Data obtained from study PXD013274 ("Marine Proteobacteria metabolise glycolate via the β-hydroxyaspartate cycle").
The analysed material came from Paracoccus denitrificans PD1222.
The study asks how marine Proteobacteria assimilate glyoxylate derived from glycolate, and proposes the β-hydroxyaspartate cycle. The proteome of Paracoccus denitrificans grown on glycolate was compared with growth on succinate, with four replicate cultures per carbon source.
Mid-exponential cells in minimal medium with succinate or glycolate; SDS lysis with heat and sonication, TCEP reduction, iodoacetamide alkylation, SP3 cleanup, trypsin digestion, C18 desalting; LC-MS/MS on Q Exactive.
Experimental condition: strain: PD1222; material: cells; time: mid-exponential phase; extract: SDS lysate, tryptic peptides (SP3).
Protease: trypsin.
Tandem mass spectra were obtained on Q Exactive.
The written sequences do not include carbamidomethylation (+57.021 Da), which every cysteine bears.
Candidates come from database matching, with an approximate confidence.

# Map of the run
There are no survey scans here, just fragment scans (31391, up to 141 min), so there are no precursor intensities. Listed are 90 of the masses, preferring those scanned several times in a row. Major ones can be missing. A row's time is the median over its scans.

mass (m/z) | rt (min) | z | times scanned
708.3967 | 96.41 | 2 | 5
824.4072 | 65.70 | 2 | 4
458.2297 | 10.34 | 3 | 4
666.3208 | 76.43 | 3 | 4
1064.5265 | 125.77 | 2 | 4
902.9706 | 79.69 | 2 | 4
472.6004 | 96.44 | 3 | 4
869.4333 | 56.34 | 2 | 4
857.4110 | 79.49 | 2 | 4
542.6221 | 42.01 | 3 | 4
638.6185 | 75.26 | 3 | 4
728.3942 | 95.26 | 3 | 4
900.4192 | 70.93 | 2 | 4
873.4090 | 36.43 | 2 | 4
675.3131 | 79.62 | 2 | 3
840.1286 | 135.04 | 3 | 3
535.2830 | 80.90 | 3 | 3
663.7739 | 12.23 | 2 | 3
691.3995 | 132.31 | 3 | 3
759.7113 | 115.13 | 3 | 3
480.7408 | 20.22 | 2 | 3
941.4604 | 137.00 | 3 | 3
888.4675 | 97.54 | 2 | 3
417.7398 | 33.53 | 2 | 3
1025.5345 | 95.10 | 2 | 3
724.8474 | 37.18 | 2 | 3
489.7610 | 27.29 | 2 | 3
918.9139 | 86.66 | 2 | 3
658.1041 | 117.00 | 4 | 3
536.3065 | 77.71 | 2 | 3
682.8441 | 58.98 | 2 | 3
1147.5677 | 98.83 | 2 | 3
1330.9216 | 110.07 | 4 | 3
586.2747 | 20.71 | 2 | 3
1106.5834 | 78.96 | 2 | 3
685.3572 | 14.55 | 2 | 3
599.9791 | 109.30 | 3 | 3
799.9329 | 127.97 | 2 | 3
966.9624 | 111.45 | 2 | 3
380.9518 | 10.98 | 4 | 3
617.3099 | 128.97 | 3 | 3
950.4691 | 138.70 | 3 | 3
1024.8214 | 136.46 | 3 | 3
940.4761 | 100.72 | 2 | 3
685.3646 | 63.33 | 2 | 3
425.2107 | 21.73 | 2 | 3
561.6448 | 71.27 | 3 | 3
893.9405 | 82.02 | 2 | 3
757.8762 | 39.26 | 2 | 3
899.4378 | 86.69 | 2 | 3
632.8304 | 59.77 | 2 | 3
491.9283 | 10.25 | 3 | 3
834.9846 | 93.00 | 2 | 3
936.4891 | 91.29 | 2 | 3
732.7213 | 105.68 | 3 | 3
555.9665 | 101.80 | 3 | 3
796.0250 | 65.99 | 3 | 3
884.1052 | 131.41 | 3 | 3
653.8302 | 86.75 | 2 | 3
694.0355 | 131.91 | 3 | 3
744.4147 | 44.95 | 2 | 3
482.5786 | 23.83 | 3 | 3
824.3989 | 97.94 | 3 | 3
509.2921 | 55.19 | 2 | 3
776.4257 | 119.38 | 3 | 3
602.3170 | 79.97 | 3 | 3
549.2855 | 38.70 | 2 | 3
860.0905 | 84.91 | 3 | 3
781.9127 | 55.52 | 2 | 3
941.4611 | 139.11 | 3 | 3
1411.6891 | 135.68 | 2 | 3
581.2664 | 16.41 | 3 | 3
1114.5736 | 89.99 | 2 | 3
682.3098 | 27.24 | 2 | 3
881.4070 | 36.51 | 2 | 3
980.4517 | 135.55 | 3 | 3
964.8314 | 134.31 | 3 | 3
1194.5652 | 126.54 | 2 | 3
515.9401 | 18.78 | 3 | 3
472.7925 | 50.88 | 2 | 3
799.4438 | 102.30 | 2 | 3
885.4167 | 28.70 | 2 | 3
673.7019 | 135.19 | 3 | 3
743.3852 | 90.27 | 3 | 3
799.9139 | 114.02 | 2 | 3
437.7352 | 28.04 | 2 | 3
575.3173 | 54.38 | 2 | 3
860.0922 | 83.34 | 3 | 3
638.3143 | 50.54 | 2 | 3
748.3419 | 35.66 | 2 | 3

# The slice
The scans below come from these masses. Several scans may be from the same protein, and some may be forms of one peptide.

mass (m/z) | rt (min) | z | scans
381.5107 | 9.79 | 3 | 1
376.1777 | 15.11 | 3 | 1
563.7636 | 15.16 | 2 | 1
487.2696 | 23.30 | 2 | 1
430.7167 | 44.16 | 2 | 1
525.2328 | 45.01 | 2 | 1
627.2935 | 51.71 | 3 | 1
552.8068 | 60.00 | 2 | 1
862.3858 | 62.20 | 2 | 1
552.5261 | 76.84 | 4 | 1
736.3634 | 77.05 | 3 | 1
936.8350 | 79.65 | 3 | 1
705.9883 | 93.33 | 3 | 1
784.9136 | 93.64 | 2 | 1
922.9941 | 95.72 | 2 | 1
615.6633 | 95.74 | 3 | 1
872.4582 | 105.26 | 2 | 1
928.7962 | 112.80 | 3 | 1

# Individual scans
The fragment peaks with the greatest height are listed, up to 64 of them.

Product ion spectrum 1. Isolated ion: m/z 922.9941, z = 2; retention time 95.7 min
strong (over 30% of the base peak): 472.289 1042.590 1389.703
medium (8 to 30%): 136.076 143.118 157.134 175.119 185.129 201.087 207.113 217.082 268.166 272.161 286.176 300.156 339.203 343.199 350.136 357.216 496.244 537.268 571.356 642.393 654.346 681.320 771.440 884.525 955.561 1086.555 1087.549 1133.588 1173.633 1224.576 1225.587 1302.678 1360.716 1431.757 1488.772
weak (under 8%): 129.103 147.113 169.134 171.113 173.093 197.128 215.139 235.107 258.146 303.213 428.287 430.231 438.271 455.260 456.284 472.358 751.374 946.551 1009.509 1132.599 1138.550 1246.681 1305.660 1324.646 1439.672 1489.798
Peak identities:
- a2, 157.134
- VP-CO internal, 169.134
- TA internal, 173.093
- y1, 175.119
- b2, 185.129
- VP internal, 197.128
- EA internal, 201.087
- LT internal, 215.139
- SE internal, 217.082
- b3-H2O, 268.166
- TAV internal, 272.161
- b3, 286.176
- EAV internal, 300.156
- b4-H2O, 339.203
- b4, 357.216
- a5, 428.287
- b5-H2O, 438.271
- y4-NH3, 455.260
- b5, 456.284
- y4, 472.289
- y5, 571.356
- y6, 642.393
- b7-H2O, 654.346
- y7, 771.440
- y8, 884.525
- y9, 955.561
- y10, 1042.590
- y11, 1173.633
- y12, 1302.678
- y13, 1389.703
- y14, 1488.772
Candidate: ALTAVSEMSAIEAVPSIR
Probability: 99%
From: Ribonucleoside-diphosphate reductase (Pden_4377, A1BA97)
Another precursor seems to contribute: GLSFDVSEDLVGGAAYDK (2+, m/z 921.95): y1 147.113, b2 171.113, b3 258.146, y4 496.244, y7 681.320, y12 1224.576

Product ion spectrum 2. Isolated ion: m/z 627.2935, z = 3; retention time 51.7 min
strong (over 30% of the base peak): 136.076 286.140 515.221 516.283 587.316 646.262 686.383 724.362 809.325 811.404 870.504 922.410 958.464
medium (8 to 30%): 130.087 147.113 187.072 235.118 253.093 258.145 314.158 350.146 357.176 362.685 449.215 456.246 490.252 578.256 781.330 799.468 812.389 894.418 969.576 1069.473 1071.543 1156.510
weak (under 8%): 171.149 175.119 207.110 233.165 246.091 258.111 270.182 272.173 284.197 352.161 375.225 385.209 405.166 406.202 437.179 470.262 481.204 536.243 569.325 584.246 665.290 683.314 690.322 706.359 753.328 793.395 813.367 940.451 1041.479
Peak identities:
- y1-NH3, 130.087
- imm(Y), 136.076
- y1, 147.113
- PH internal, 235.118
- HD internal, 253.093
- y2-H2O, 258.145
- y5++, 314.158
- PHD internal, 350.146
- HDV internal, 352.161
- y6++, 362.685
- y3, 375.225
- b6++, 405.166
- y7++, 406.202
- SPHD internal, 437.179
- PHDV internal, 449.215
- HDVE internal, 481.204
- y4, 490.252
- b4, 515.221
- PHDVE internal, 578.256
- b5, 646.262
- y6-H2O, 706.359
- y6, 724.362
- b12++, 753.328
- a6, 781.330
- b6, 809.325
- a7, 894.418
- b7, 922.410
- y8-H2O, 940.451
- y8, 958.464
- a8, 1041.479
- b8, 1069.473
- y9, 1071.543
- b9, 1156.510
Candidate: RNEDMYLFSPHDVEK
Probability: 99%
From: Ribonucleoside-diphosphate reductase (Pden_4377, A1BA97)

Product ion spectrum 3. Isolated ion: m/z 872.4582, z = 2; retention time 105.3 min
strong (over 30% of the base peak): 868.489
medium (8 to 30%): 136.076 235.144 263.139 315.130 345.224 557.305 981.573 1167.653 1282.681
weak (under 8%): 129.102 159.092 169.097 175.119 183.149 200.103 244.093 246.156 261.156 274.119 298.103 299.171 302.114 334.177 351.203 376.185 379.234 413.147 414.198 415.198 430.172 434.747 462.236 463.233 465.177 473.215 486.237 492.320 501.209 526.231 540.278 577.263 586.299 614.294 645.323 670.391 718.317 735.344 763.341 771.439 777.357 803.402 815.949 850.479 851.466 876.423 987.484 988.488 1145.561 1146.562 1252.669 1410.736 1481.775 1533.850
Peak identities:
- imm(Y), 136.076
- imm(W), 159.092
- y1, 175.119
- AQ internal, 200.103
- a2, 235.144
- QD internal, 244.093
- y2, 246.156
- b2, 263.139
- DW-CO internal, 274.119
- VAQ internal, 299.171
- DW internal, 302.114
- AQD internal, 315.130
- b3, 334.177
- y3, 345.224
- VAQD internal, 414.198
- DWL internal, 415.198
- QDW internal, 430.172
- y8++, 434.747
- b4, 462.236
- AQDW internal, 501.209
- y5-NH3, 540.278
- y5, 557.305
- b5, 577.263
- y6, 670.391
- a6, 735.344
- b6, 763.341
- y7, 771.439
- y8-H2O, 850.479
- y8-NH3, 851.466
- y8, 868.489
- b7, 876.423
- y9, 981.573
- y10, 1167.653
- y11, 1282.681
- y12, 1410.736
- y13, 1481.775
Candidate: YVAQDWLPTLPDVAR
Probability: 99%
From: Ribonucleoside-diphosphate reductase (Pden_4377, A1BA97)

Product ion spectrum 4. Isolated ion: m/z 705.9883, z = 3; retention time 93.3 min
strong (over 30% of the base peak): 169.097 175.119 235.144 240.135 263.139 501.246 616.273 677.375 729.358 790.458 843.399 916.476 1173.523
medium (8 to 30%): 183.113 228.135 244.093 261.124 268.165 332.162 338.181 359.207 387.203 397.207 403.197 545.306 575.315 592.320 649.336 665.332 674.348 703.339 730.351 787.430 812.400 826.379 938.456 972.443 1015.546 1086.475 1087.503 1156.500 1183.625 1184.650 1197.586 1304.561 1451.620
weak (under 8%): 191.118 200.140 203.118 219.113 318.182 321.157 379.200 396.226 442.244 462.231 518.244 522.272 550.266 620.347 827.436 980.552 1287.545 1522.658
Peak identities:
- PA internal, 169.097
- y1, 175.119
- AF-CO internal, 191.118
- AF internal, 219.113
- a2, 235.144
- PAA internal, 240.135
- NE internal, 244.093
- YP internal, 261.124
- b2, 263.139
- y2-NH3, 321.157
- YPA internal, 332.162
- y2, 338.181
- PAAF internal, 387.203
- YPAA internal, 403.197
- y3, 501.246
- PAAFM internal, 518.244
- y4, 616.273
- b6, 665.332
- y5, 729.358
- b7, 812.400
- y6-NH3, 826.379
- y6, 843.399
- y7, 972.443
- y9-NH3, 1156.500
- y9, 1173.523
- y10-NH3, 1287.545
- y10, 1304.561
- y11, 1451.620
- y12, 1522.658
Candidate: VYYPAAFMSNENLDYYR
Probability: 99%
From: Ribonucleoside-diphosphate reductase (Pden_4377, A1BA97)
Another precursor seems to contribute: LNPAVEIEALADR (2+, m/z 705.88): b2 228.135, b4 396.226, y5 545.306, y6 674.348, y7 787.430, y8 916.476, y9 1015.546

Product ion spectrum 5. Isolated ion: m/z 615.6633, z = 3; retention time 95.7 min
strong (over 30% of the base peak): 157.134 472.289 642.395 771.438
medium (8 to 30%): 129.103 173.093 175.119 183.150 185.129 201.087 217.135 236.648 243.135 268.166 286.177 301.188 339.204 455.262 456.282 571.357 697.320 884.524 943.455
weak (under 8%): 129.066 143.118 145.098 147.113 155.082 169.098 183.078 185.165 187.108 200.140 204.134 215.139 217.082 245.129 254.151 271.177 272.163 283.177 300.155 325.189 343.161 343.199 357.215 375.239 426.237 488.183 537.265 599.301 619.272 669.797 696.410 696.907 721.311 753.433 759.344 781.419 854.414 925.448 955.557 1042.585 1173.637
The same neutral mass as scan 1, at another charge and at about the same time. The peaks in common include that scan's y4, y5, y6, y7, y8, y9, y10 and y11.
Peak identities:
- TA-CO internal, 145.098
- TA-H2O internal, 155.082
- a2, 157.134
- VS-H2O internal, 169.098
- TA internal, 173.093
- y1, 175.119
- EA-H2O internal, 183.078
- b2, 185.129
- VS internal, 187.108
- EA internal, 201.087
- LT internal, 215.139
- SE internal, 217.082
- y4++, 236.648
- IE internal, 243.135
- TAV-H2O internal, 254.151
- b3-H2O, 268.166
- y2-NH3, 271.177
- TAV internal, 272.163
- b3, 286.177
- EAV internal, 300.155
- b4-H2O, 339.204
- b4, 357.215
- y3, 375.239
- y4-NH3, 455.262
- b5, 456.282
- y4, 472.289
- y5, 571.357
- y6, 642.395
- y7-H2O, 753.433
- y7, 771.438
- y8, 884.524
- b10-H2O, 943.455
- y9, 955.557
- y10, 1042.585
- y11, 1173.637
Candidate: ALTAVSEMSAIEAVPSIR
Probability: 99%
From: Ribonucleoside-diphosphate reductase (Pden_4377, A1BA97)

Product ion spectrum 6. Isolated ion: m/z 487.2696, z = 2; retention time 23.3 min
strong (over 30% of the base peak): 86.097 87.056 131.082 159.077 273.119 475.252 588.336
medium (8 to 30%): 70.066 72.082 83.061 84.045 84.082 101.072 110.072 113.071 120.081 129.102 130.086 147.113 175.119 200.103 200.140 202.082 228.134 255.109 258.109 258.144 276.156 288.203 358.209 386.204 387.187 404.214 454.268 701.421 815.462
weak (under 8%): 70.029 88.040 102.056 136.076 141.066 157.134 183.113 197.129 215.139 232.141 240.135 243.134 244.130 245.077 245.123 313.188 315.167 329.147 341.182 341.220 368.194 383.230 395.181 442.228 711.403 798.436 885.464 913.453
Peak identities:
- imm(E-H2O), 84.045
- imm(K-NH3), 84.082
- imm(L/I), 86.097
- imm(N), 87.056
- imm(Q), 101.072
- imm(E), 102.056
- y1-H2O, 129.102
- y1-NH3, 130.086
- a2, 131.082
- b2-H2O, 141.066
- y1, 147.113
- b2, 159.077
- AQ internal, 200.103
- NL-CO internal, 200.140
- SN internal, 202.082
- NL internal, 228.134
- a3, 245.123
- b3-H2O, 255.109
- QE internal, 258.109
- y2-H2O, 258.144
- b3, 273.119
- y2, 276.156
- LAQ internal, 313.188
- SNL internal, 315.167
- AQE internal, 329.147
- NLL internal, 341.220
- a4, 358.209
- b4-H2O, 368.194
- b4, 386.204
- y3-NH3, 387.187
- y3, 404.214
- LAQE internal, 442.228
- y4, 475.252
- y5, 588.336
- y6, 701.421
- y7-NH3, 798.436
- y7, 815.462
- y8-NH3, 885.464
Candidate: ASNLLAQEK
Probability: 99%
From: Ribonucleoside-diphosphate reductase (Pden_4377, A1BA97)

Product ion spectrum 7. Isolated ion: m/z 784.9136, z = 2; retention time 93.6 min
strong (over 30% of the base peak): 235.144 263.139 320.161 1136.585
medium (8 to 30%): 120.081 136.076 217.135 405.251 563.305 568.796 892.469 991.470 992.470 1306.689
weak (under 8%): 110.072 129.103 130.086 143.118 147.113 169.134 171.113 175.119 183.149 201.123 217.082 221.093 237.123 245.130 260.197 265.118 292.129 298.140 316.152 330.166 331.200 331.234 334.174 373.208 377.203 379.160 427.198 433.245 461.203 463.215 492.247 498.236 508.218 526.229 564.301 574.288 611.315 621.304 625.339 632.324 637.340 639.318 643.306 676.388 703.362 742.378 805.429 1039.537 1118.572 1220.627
Peak identities:
- imm(F), 120.081
- y1-H2O, 129.103
- y1-NH3, 130.086
- imm(Y), 136.076
- GL-CO internal, 143.118
- y1, 147.113
- GL internal, 171.113
- IS internal, 201.123
- SE internal, 217.082
- YG internal, 221.093
- a2, 235.144
- b2-H2O, 245.130
- b2, 263.139
- b3, 320.161
- SEI internal, 330.166
- y3, 377.203
- a4, 405.251
- b4, 433.245
- PFSE internal, 461.203
- y5, 563.305
- y10++, 568.796
- PFSEI internal, 574.288
- y11++, 625.339
- y6, 676.388
- y7, 805.429
- y8, 892.469
- y9, 1039.537
- y10-H2O, 1118.572
- y10, 1136.585
- y12, 1306.689
Candidate: VYGLPFSEISVTEK
Probability: 99%
From: Ribonucleoside-diphosphate reductase (Pden_4377, A1BA97)
Another precursor seems to contribute: VSFVASTEGGMDIEEVAASTPEK (3+, m/z 785.37): b3 334.174, y3 373.208, y6 632.324, y7 703.362

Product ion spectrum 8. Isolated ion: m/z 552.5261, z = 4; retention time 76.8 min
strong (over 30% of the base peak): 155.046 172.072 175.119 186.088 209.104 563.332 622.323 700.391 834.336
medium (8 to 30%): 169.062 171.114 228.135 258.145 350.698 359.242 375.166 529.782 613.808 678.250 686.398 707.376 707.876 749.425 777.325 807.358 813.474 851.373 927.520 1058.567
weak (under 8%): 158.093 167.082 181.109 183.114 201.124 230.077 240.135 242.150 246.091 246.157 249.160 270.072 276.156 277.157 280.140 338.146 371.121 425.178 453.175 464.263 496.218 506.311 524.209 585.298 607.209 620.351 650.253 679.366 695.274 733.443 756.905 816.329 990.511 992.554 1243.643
Peak identities:
- b2-NH3, 155.046
- y1-NH3, 158.093
- AV internal, 171.114
- b2, 172.072
- y1, 175.119
- AH-CO internal, 181.109
- GQ internal, 186.088
- AH internal, 209.104
- NL internal, 228.135
- ND internal, 230.077
- MN internal, 246.091
- y2, 246.157
- b3-NH3, 270.072
- AHA internal, 280.140
- EAH internal, 338.146
- y6++, 350.698
- y3, 359.242
- DEAH internal, 453.175
- y8++, 464.263
- y4, 506.311
- y9++, 529.782
- y5, 563.332
- y10-NH3++, 585.298
- b6-NH3, 607.209
- y11-NH3++, 613.808
- y11++, 622.323
- b7-NH3, 678.250
- b7, 695.274
- y6, 700.391
- y13++, 707.376
- y13++ iso1, 707.876
- y14++, 756.905
- b8-NH3, 777.325
- y7, 813.474
- b9-NH3, 834.336
- b9, 851.373
- y8, 927.520
- y9, 1058.567
- y11, 1243.643
Candidate: GNDEAHAVGLGQMNLHGFLAR
Probability: 99%
From: Ribonucleoside-diphosphate reductase (Pden_4377, A1BA97)

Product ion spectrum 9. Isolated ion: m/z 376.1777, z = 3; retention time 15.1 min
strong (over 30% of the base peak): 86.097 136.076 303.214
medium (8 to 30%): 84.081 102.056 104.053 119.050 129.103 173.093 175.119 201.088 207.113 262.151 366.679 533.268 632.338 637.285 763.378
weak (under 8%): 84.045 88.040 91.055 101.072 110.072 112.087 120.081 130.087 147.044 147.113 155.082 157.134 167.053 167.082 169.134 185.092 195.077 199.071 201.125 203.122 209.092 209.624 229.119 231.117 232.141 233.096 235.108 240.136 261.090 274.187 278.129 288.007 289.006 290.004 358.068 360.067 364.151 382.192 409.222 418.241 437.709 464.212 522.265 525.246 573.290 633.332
Peak identities:
- imm(E-H2O), 84.045
- imm(K-NH3), 84.081
- imm(D), 88.040
- imm(E), 102.056
- imm(M), 104.053
- imm(R-NH3), 112.087
- imm(Y), 136.076
- AE-CO internal, 173.093
- y1, 175.119
- AE internal, 201.088
- MV-CO internal, 203.122
- a2, 207.113
- y3++, 209.624
- MV internal, 231.117
- EM-CO internal, 233.096
- b2, 235.108
- EM internal, 261.090
- y2, 303.214
- b3, 364.151
- y6++, 382.192
- y3, 418.241
- y7-H2O++, 437.709
- y4, 533.268
- y5, 632.338
- y6, 763.378
Candidate: YAEMVDDKR
Probability: 99%
From: Ribonucleoside-diphosphate reductase (Pden_4377, A1BA97)

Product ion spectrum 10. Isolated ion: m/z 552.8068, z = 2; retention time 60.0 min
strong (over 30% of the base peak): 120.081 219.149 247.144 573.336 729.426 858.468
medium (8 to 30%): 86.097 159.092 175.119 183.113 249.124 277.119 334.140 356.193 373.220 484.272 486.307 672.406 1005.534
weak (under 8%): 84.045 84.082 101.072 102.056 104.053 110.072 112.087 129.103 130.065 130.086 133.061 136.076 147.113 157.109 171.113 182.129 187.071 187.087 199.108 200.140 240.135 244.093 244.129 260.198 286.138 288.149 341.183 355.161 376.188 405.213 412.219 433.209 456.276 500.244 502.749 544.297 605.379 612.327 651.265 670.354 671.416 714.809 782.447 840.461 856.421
Peak identities:
- imm(E-H2O), 84.045
- imm(L/I), 86.097
- imm(E), 102.056
- imm(R-NH3), 112.087
- imm(F), 120.081
- y1-H2O, 157.109
- PT-CO internal, 171.113
- y1, 175.119
- EG internal, 187.071
- PT internal, 199.108
- a2, 219.149
- GVS internal, 244.129
- b2, 247.144
- FE-CO internal, 249.124
- FE internal, 277.119
- EGV internal, 286.138
- FEG internal, 334.140
- y3-NH3, 356.193
- y3, 373.220
- b3, 376.188
- a4, 405.213
- b4, 433.209
- y4, 486.307
- p-NH3++, 544.297
- y5, 573.336
- y6, 672.406
- y7, 729.426
- y8-H2O, 840.461
- y8, 858.468
- y9, 1005.534
Candidate: VFEGVSLPTR
Probability: 99%
From: Ribonucleoside-diphosphate reductase (Pden_4377, A1BA97)

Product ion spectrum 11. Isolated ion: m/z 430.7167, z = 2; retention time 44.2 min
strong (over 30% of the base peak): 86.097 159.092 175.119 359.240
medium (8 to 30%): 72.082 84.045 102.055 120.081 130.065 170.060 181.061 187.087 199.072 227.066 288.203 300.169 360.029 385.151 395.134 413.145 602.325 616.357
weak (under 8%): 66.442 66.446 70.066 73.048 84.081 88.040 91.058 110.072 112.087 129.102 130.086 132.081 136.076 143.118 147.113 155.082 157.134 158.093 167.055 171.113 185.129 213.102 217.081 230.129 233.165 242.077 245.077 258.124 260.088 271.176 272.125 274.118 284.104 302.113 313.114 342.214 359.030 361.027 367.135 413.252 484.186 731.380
Peak identities:
- imm(E-H2O), 84.045
- imm(L/I), 86.097
- imm(D), 88.040
- a1, 102.055
- imm(R-NH3), 112.087
- AL-CO internal, 157.134
- y1-NH3, 158.093
- imm(W), 159.092
- y1, 175.119
- AL internal, 185.129
- a2, 217.081
- b2-H2O, 227.066
- WA-CO internal, 230.129
- b2, 245.077
- WA internal, 258.124
- y2-NH3, 271.176
- DW-CO internal, 274.118
- y2, 288.203
- y5-NH3++, 300.169
- DW internal, 302.113
- y3-NH3, 342.214
- y3, 359.240
- b3-H2O, 413.145
- y4-NH3, 413.252
- b4-H2O, 484.186
- y5, 616.357
- y6, 731.380
Candidate: EDWAALR
Probability: 98%
From: Ribonucleoside-diphosphate reductase (Pden_4377, A1BA97)

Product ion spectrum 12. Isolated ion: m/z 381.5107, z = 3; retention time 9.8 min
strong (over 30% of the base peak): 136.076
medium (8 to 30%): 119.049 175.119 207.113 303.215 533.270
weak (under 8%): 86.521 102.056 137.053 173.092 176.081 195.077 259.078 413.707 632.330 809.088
Compared with scan 9, this peptide measures about 16.00 Da heavier. Recurring here: scan 9's y1, y2, y4 and y5.
Peak identities:
- imm(E), 102.056
- imm(Y), 136.076
- y1, 175.119
- a2, 207.113
- y2, 303.215
- y4, 533.270
- y5, 632.330
Candidate: YAEM(ox)VDDKR
Probability: 99%
From: Ribonucleoside-diphosphate reductase (Pden_4377, A1BA97)

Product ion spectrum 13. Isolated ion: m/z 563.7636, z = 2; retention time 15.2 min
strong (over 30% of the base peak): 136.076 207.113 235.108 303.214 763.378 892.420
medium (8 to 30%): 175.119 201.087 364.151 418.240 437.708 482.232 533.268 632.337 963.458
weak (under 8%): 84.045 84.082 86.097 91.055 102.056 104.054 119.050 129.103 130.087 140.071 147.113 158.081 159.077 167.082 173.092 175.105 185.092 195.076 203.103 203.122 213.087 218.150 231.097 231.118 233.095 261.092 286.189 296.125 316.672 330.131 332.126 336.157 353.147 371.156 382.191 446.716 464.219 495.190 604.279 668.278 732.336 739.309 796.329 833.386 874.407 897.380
Same neutral mass as scan 9, at another charge and at about the same time. The peaks in common include scan 9's b3, y1, y2, y3, y4, y5, y6 and y6++.
Peak identities:
- imm(E-H2O), 84.045
- imm(K-NH3), 84.082
- imm(E), 102.056
- imm(M), 104.054
- imm(Y), 136.076
- AE-CO internal, 173.092
- y1, 175.119
- AE internal, 201.087
- MV-CO internal, 203.122
- a2, 207.113
- MV internal, 231.118
- EM-CO internal, 233.095
- b2, 235.108
- EM internal, 261.092
- y2-NH3, 286.189
- y2, 303.214
- y5++, 316.672
- VDD internal, 330.131
- AEM internal, 332.126
- a3, 336.157
- b3, 364.151
- y6++, 382.191
- y3, 418.240
- y7-H2O++, 437.708
- y7++, 446.716
- y8++, 482.232
- b4, 495.190
- y4, 533.268
- y5, 632.337
- y6, 763.378
- y7-H2O, 874.407
- y7, 892.420
- y8, 963.458
Candidate: YAEMVDDKR
Probability: 99%
From: Ribonucleoside-diphosphate reductase (Pden_4377, A1BA97)
Another precursor seems to contribute: ETTGAGM(ox)MDAK (2+, m/z 564.24): y1 147.113, y2 218.150, b2 231.097, y4 464.219, y6 668.278, y7 739.309, y8 796.329, y9 897.380

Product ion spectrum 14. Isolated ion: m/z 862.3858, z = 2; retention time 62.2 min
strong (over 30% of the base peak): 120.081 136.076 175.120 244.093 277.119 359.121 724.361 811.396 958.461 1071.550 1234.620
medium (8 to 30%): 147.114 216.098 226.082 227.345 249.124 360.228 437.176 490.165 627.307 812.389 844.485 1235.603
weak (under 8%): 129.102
Compared with scan 2, the neutral mass is about 156.10 Da lighter. The peaks in common include scan 2's y1, y6, y8 and y9. Shifted by that mass: scan 2's b4 to 359.121 (b3 here), b5 to 490.165 (b4 here).
Peak identities:
- imm(F), 120.081
- y1-H2O, 129.102
- imm(Y), 136.076
- y1, 147.114
- a2, 216.098
- b2-H2O, 226.082
- b2, 244.093
- b3, 359.121
- SPHD internal, 437.176
- b4, 490.165
- y5, 627.307
- y6, 724.361
- y7, 811.396
- y8, 958.461
- y9, 1071.550
- y10, 1234.620
Candidate: NEDMYLFSPHDVEK
Probability: 99%
From: Ribonucleoside-diphosphate reductase (Pden_4377, A1BA97)

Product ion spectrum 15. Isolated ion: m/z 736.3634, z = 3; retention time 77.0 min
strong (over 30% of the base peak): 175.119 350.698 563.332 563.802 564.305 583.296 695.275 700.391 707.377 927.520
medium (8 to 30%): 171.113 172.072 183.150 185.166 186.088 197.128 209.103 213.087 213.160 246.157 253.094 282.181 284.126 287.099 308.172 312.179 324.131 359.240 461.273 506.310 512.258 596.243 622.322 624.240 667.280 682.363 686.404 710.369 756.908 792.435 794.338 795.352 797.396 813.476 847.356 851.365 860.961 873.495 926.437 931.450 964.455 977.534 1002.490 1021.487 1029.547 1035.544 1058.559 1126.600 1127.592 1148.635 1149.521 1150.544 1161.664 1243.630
Same neutral mass as scan 8, at another charge and at about the same time. Recurring here: that scan's y6++, y7, y8, y9, y11, y11++, y13++ and y14++.
Peak identities:
- AV internal, 171.113
- b2, 172.072
- y1, 175.119
- GQ internal, 186.088
- AH internal, 209.103
- y2, 246.157
- b3, 287.099
- HAV internal, 308.172
- y6++, 350.698
- y3, 359.240
- y4, 506.310
- y5, 563.332
- a6, 596.243
- y11++, 622.322
- b6, 624.240
- a7, 667.280
- b7, 695.275
- y6, 700.391
- y13++, 707.377
- y14++, 756.908
- y15++, 792.435
- b8, 794.338
- y7, 813.476
- b9, 851.365
- y16++, 860.961
- y8, 927.520
- b10, 964.455
- y9, 1058.559
- b12, 1149.521
- y11, 1243.630
Candidate: GNDEAHAVGLGQMNLHGFLAR
Probability: 99%
From: Ribonucleoside-diphosphate reductase (Pden_4377, A1BA97)
Another precursor seems to contribute: GREEPYDLGDGYGHLAVSVEDVAAEHR (4+, m/z 736.10): y2 312.179, y4 512.258, y5 583.296, y6 682.363, y7 797.396, b7 847.356, y8 926.437

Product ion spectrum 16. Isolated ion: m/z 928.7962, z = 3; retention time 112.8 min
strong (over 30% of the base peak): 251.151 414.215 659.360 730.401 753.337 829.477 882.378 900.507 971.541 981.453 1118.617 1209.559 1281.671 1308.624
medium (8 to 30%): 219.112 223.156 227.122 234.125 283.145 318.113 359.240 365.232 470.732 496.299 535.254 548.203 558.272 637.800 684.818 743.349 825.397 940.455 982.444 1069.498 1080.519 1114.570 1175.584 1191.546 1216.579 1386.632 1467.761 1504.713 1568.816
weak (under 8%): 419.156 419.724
Peak identities:
- FA internal, 219.112
- a2, 223.156
- b2, 251.151
- y3, 359.240
- b3, 414.215
- b9++, 470.732
- y4, 496.299
- b10++, 535.254
- b5, 558.272
- y5, 659.360
- y6, 730.401
- b14-H2O++, 743.349
- y7, 829.477
- y8, 900.507
- b9, 940.455
- y9, 971.541
- b10, 1069.498
- y10, 1118.617
- b11, 1216.579
- y11, 1281.671
- b13-H2O, 1386.632
- y13, 1467.761
- y14, 1568.816
Candidate: IHYGSPEGVEFTSVYFAAVAYHAIR
Probability: 99%
From: Ribonucleoside-diphosphate reductase (Pden_4377, A1BA97)
Another precursor seems to contribute: GMETEVEVVEGMQFDR (2+, m/z 928.41): b3 318.113, b5 548.203, y6 753.337, y7 882.378, y8 981.453, y9 1080.519, y10 1209.559, y11 1308.624

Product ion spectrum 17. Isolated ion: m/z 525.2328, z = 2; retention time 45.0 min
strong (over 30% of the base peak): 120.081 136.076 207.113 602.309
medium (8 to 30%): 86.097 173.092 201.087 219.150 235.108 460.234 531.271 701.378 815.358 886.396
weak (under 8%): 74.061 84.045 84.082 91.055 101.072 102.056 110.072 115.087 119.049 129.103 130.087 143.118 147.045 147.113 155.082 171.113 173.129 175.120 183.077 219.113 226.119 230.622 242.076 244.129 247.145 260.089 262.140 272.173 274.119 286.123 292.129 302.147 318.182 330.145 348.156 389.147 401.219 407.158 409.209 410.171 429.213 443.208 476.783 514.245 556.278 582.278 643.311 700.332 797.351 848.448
Peak identities:
- imm(K-NH3), 84.082
- imm(F), 120.081
- y1-H2O, 129.103
- y1-NH3, 130.087
- imm(Y), 136.076
- y1, 147.113
- a2, 207.113
- b2, 235.108
- DGS-H2O internal, 242.076
- y2-H2O, 244.129
- DGS internal, 260.089
- y2, 262.140
- GSF-H2O internal, 274.119
- GSF internal, 292.129
- b4-H2O, 389.147
- b4, 407.158
- y3, 409.209
- FFD internal, 410.171
- y4, 556.278
- y5, 643.311
- y6, 700.332
- y7-H2O, 797.351
- y7, 815.358
- y8, 886.396
Candidate: YADGSFFDK
Probability: 99%
From: Ribonucleoside-diphosphate reductase (Pden_4377, A1BA97)

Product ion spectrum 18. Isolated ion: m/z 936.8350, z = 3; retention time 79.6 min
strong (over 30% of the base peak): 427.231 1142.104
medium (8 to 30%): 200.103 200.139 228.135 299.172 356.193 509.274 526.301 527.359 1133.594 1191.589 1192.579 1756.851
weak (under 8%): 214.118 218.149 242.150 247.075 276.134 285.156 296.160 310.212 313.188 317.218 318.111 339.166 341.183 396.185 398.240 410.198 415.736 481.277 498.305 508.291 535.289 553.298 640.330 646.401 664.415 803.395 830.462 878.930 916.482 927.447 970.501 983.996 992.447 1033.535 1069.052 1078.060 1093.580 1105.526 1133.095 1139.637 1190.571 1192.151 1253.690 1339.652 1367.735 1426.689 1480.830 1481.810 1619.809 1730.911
Peak identities:
- QA internal, 200.103
- a2, 200.139
- y2, 218.149
- b2, 228.135
- LQ internal, 242.150
- PPT internal, 296.160
- QAV internal, 299.172
- PIV internal, 310.212
- LQA internal, 313.188
- y3, 317.218
- b3-NH3, 339.166
- b3, 356.193
- b4, 427.231
- a5, 498.305
- b5-H2O, 508.291
- b5-NH3, 509.274
- b5, 526.301
- y5, 527.359
- PPTGSI internal, 553.298
- y6, 664.415
- y21++, 1093.580
- y22-H2O++, 1133.095
- y22-NH3++, 1133.594
- y11, 1139.637
- y22++, 1142.104
- y12, 1253.690
- y13, 1367.735
- y14, 1480.830
- y16, 1730.911
Candidate: NLQAVPPTGSISYINNSTSSIHPIVAK
Probability: 99%
From: Ribonucleoside-diphosphate reductase (Pden_4377, A1BA97)

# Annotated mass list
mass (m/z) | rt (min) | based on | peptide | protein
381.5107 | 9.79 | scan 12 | YAEM(ox)VDDKR | Ribonucleoside-diphosphate reductase (A1BA97)
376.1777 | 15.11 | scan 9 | YAEMVDDKR | Ribonucleoside-diphosphate reductase (A1BA97)
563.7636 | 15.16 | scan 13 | YAEMVDDKR | Ribonucleoside-diphosphate reductase (A1BA97)
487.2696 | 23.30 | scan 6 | ASNLLAQEK | Ribonucleoside-diphosphate reductase (A1BA97)
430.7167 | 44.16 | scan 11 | EDWAALR | Ribonucleoside-diphosphate reductase (A1BA97)
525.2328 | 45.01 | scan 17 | YADGSFFDK | Ribonucleoside-diphosphate reductase (A1BA97)
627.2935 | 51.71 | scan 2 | RNEDMYLFSPHDVEK | Ribonucleoside-diphosphate reductase (A1BA97)
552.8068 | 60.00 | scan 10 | VFEGVSLPTR | Ribonucleoside-diphosphate reductase (A1BA97)
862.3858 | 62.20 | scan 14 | NEDMYLFSPHDVEK | Ribonucleoside-diphosphate reductase (A1BA97)
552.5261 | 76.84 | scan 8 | GNDEAHAVGLGQMNLHGFLAR | Ribonucleoside-diphosphate reductase (A1BA97)
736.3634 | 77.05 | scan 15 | GNDEAHAVGLGQMNLHGFLAR | Ribonucleoside-diphosphate reductase (A1BA97)
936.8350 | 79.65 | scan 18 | NLQAVPPTGSISYINNSTSSIHPIVAK | Ribonucleoside-diphosphate reductase (A1BA97)
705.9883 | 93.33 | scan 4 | VYYPAAFMSNENLDYYR | Ribonucleoside-diphosphate reductase (A1BA97)
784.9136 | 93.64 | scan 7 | VYGLPFSEISVTEK | Ribonucleoside-diphosphate reductase (A1BA97)
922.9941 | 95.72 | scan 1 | ALTAVSEMSAIEAVPSIR | Ribonucleoside-diphosphate reductase (A1BA97)
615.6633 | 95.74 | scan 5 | ALTAVSEMSAIEAVPSIR | Ribonucleoside-diphosphate reductase (A1BA97)
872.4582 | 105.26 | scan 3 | YVAQDWLPTLPDVAR | Ribonucleoside-diphosphate reductase (A1BA97)
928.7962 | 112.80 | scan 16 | IHYGSPEGVEFTSVYFAAVAYHAIR | Ribonucleoside-diphosphate reductase (A1BA97)

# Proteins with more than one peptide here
- Scans 1, 2, 3, 4, 5, 6, 7, 8, 9, 10, 11, 12, 13, 14, 15, 16, 17 and 18: 14 peptides of Ribonucleoside-diphosphate reductase (Pden_4377, A1BA97). These scans cover residues 298-335, 437-454, 456-476, 479-512, 524-564, 576-602 and 614-630 of its 708 residues.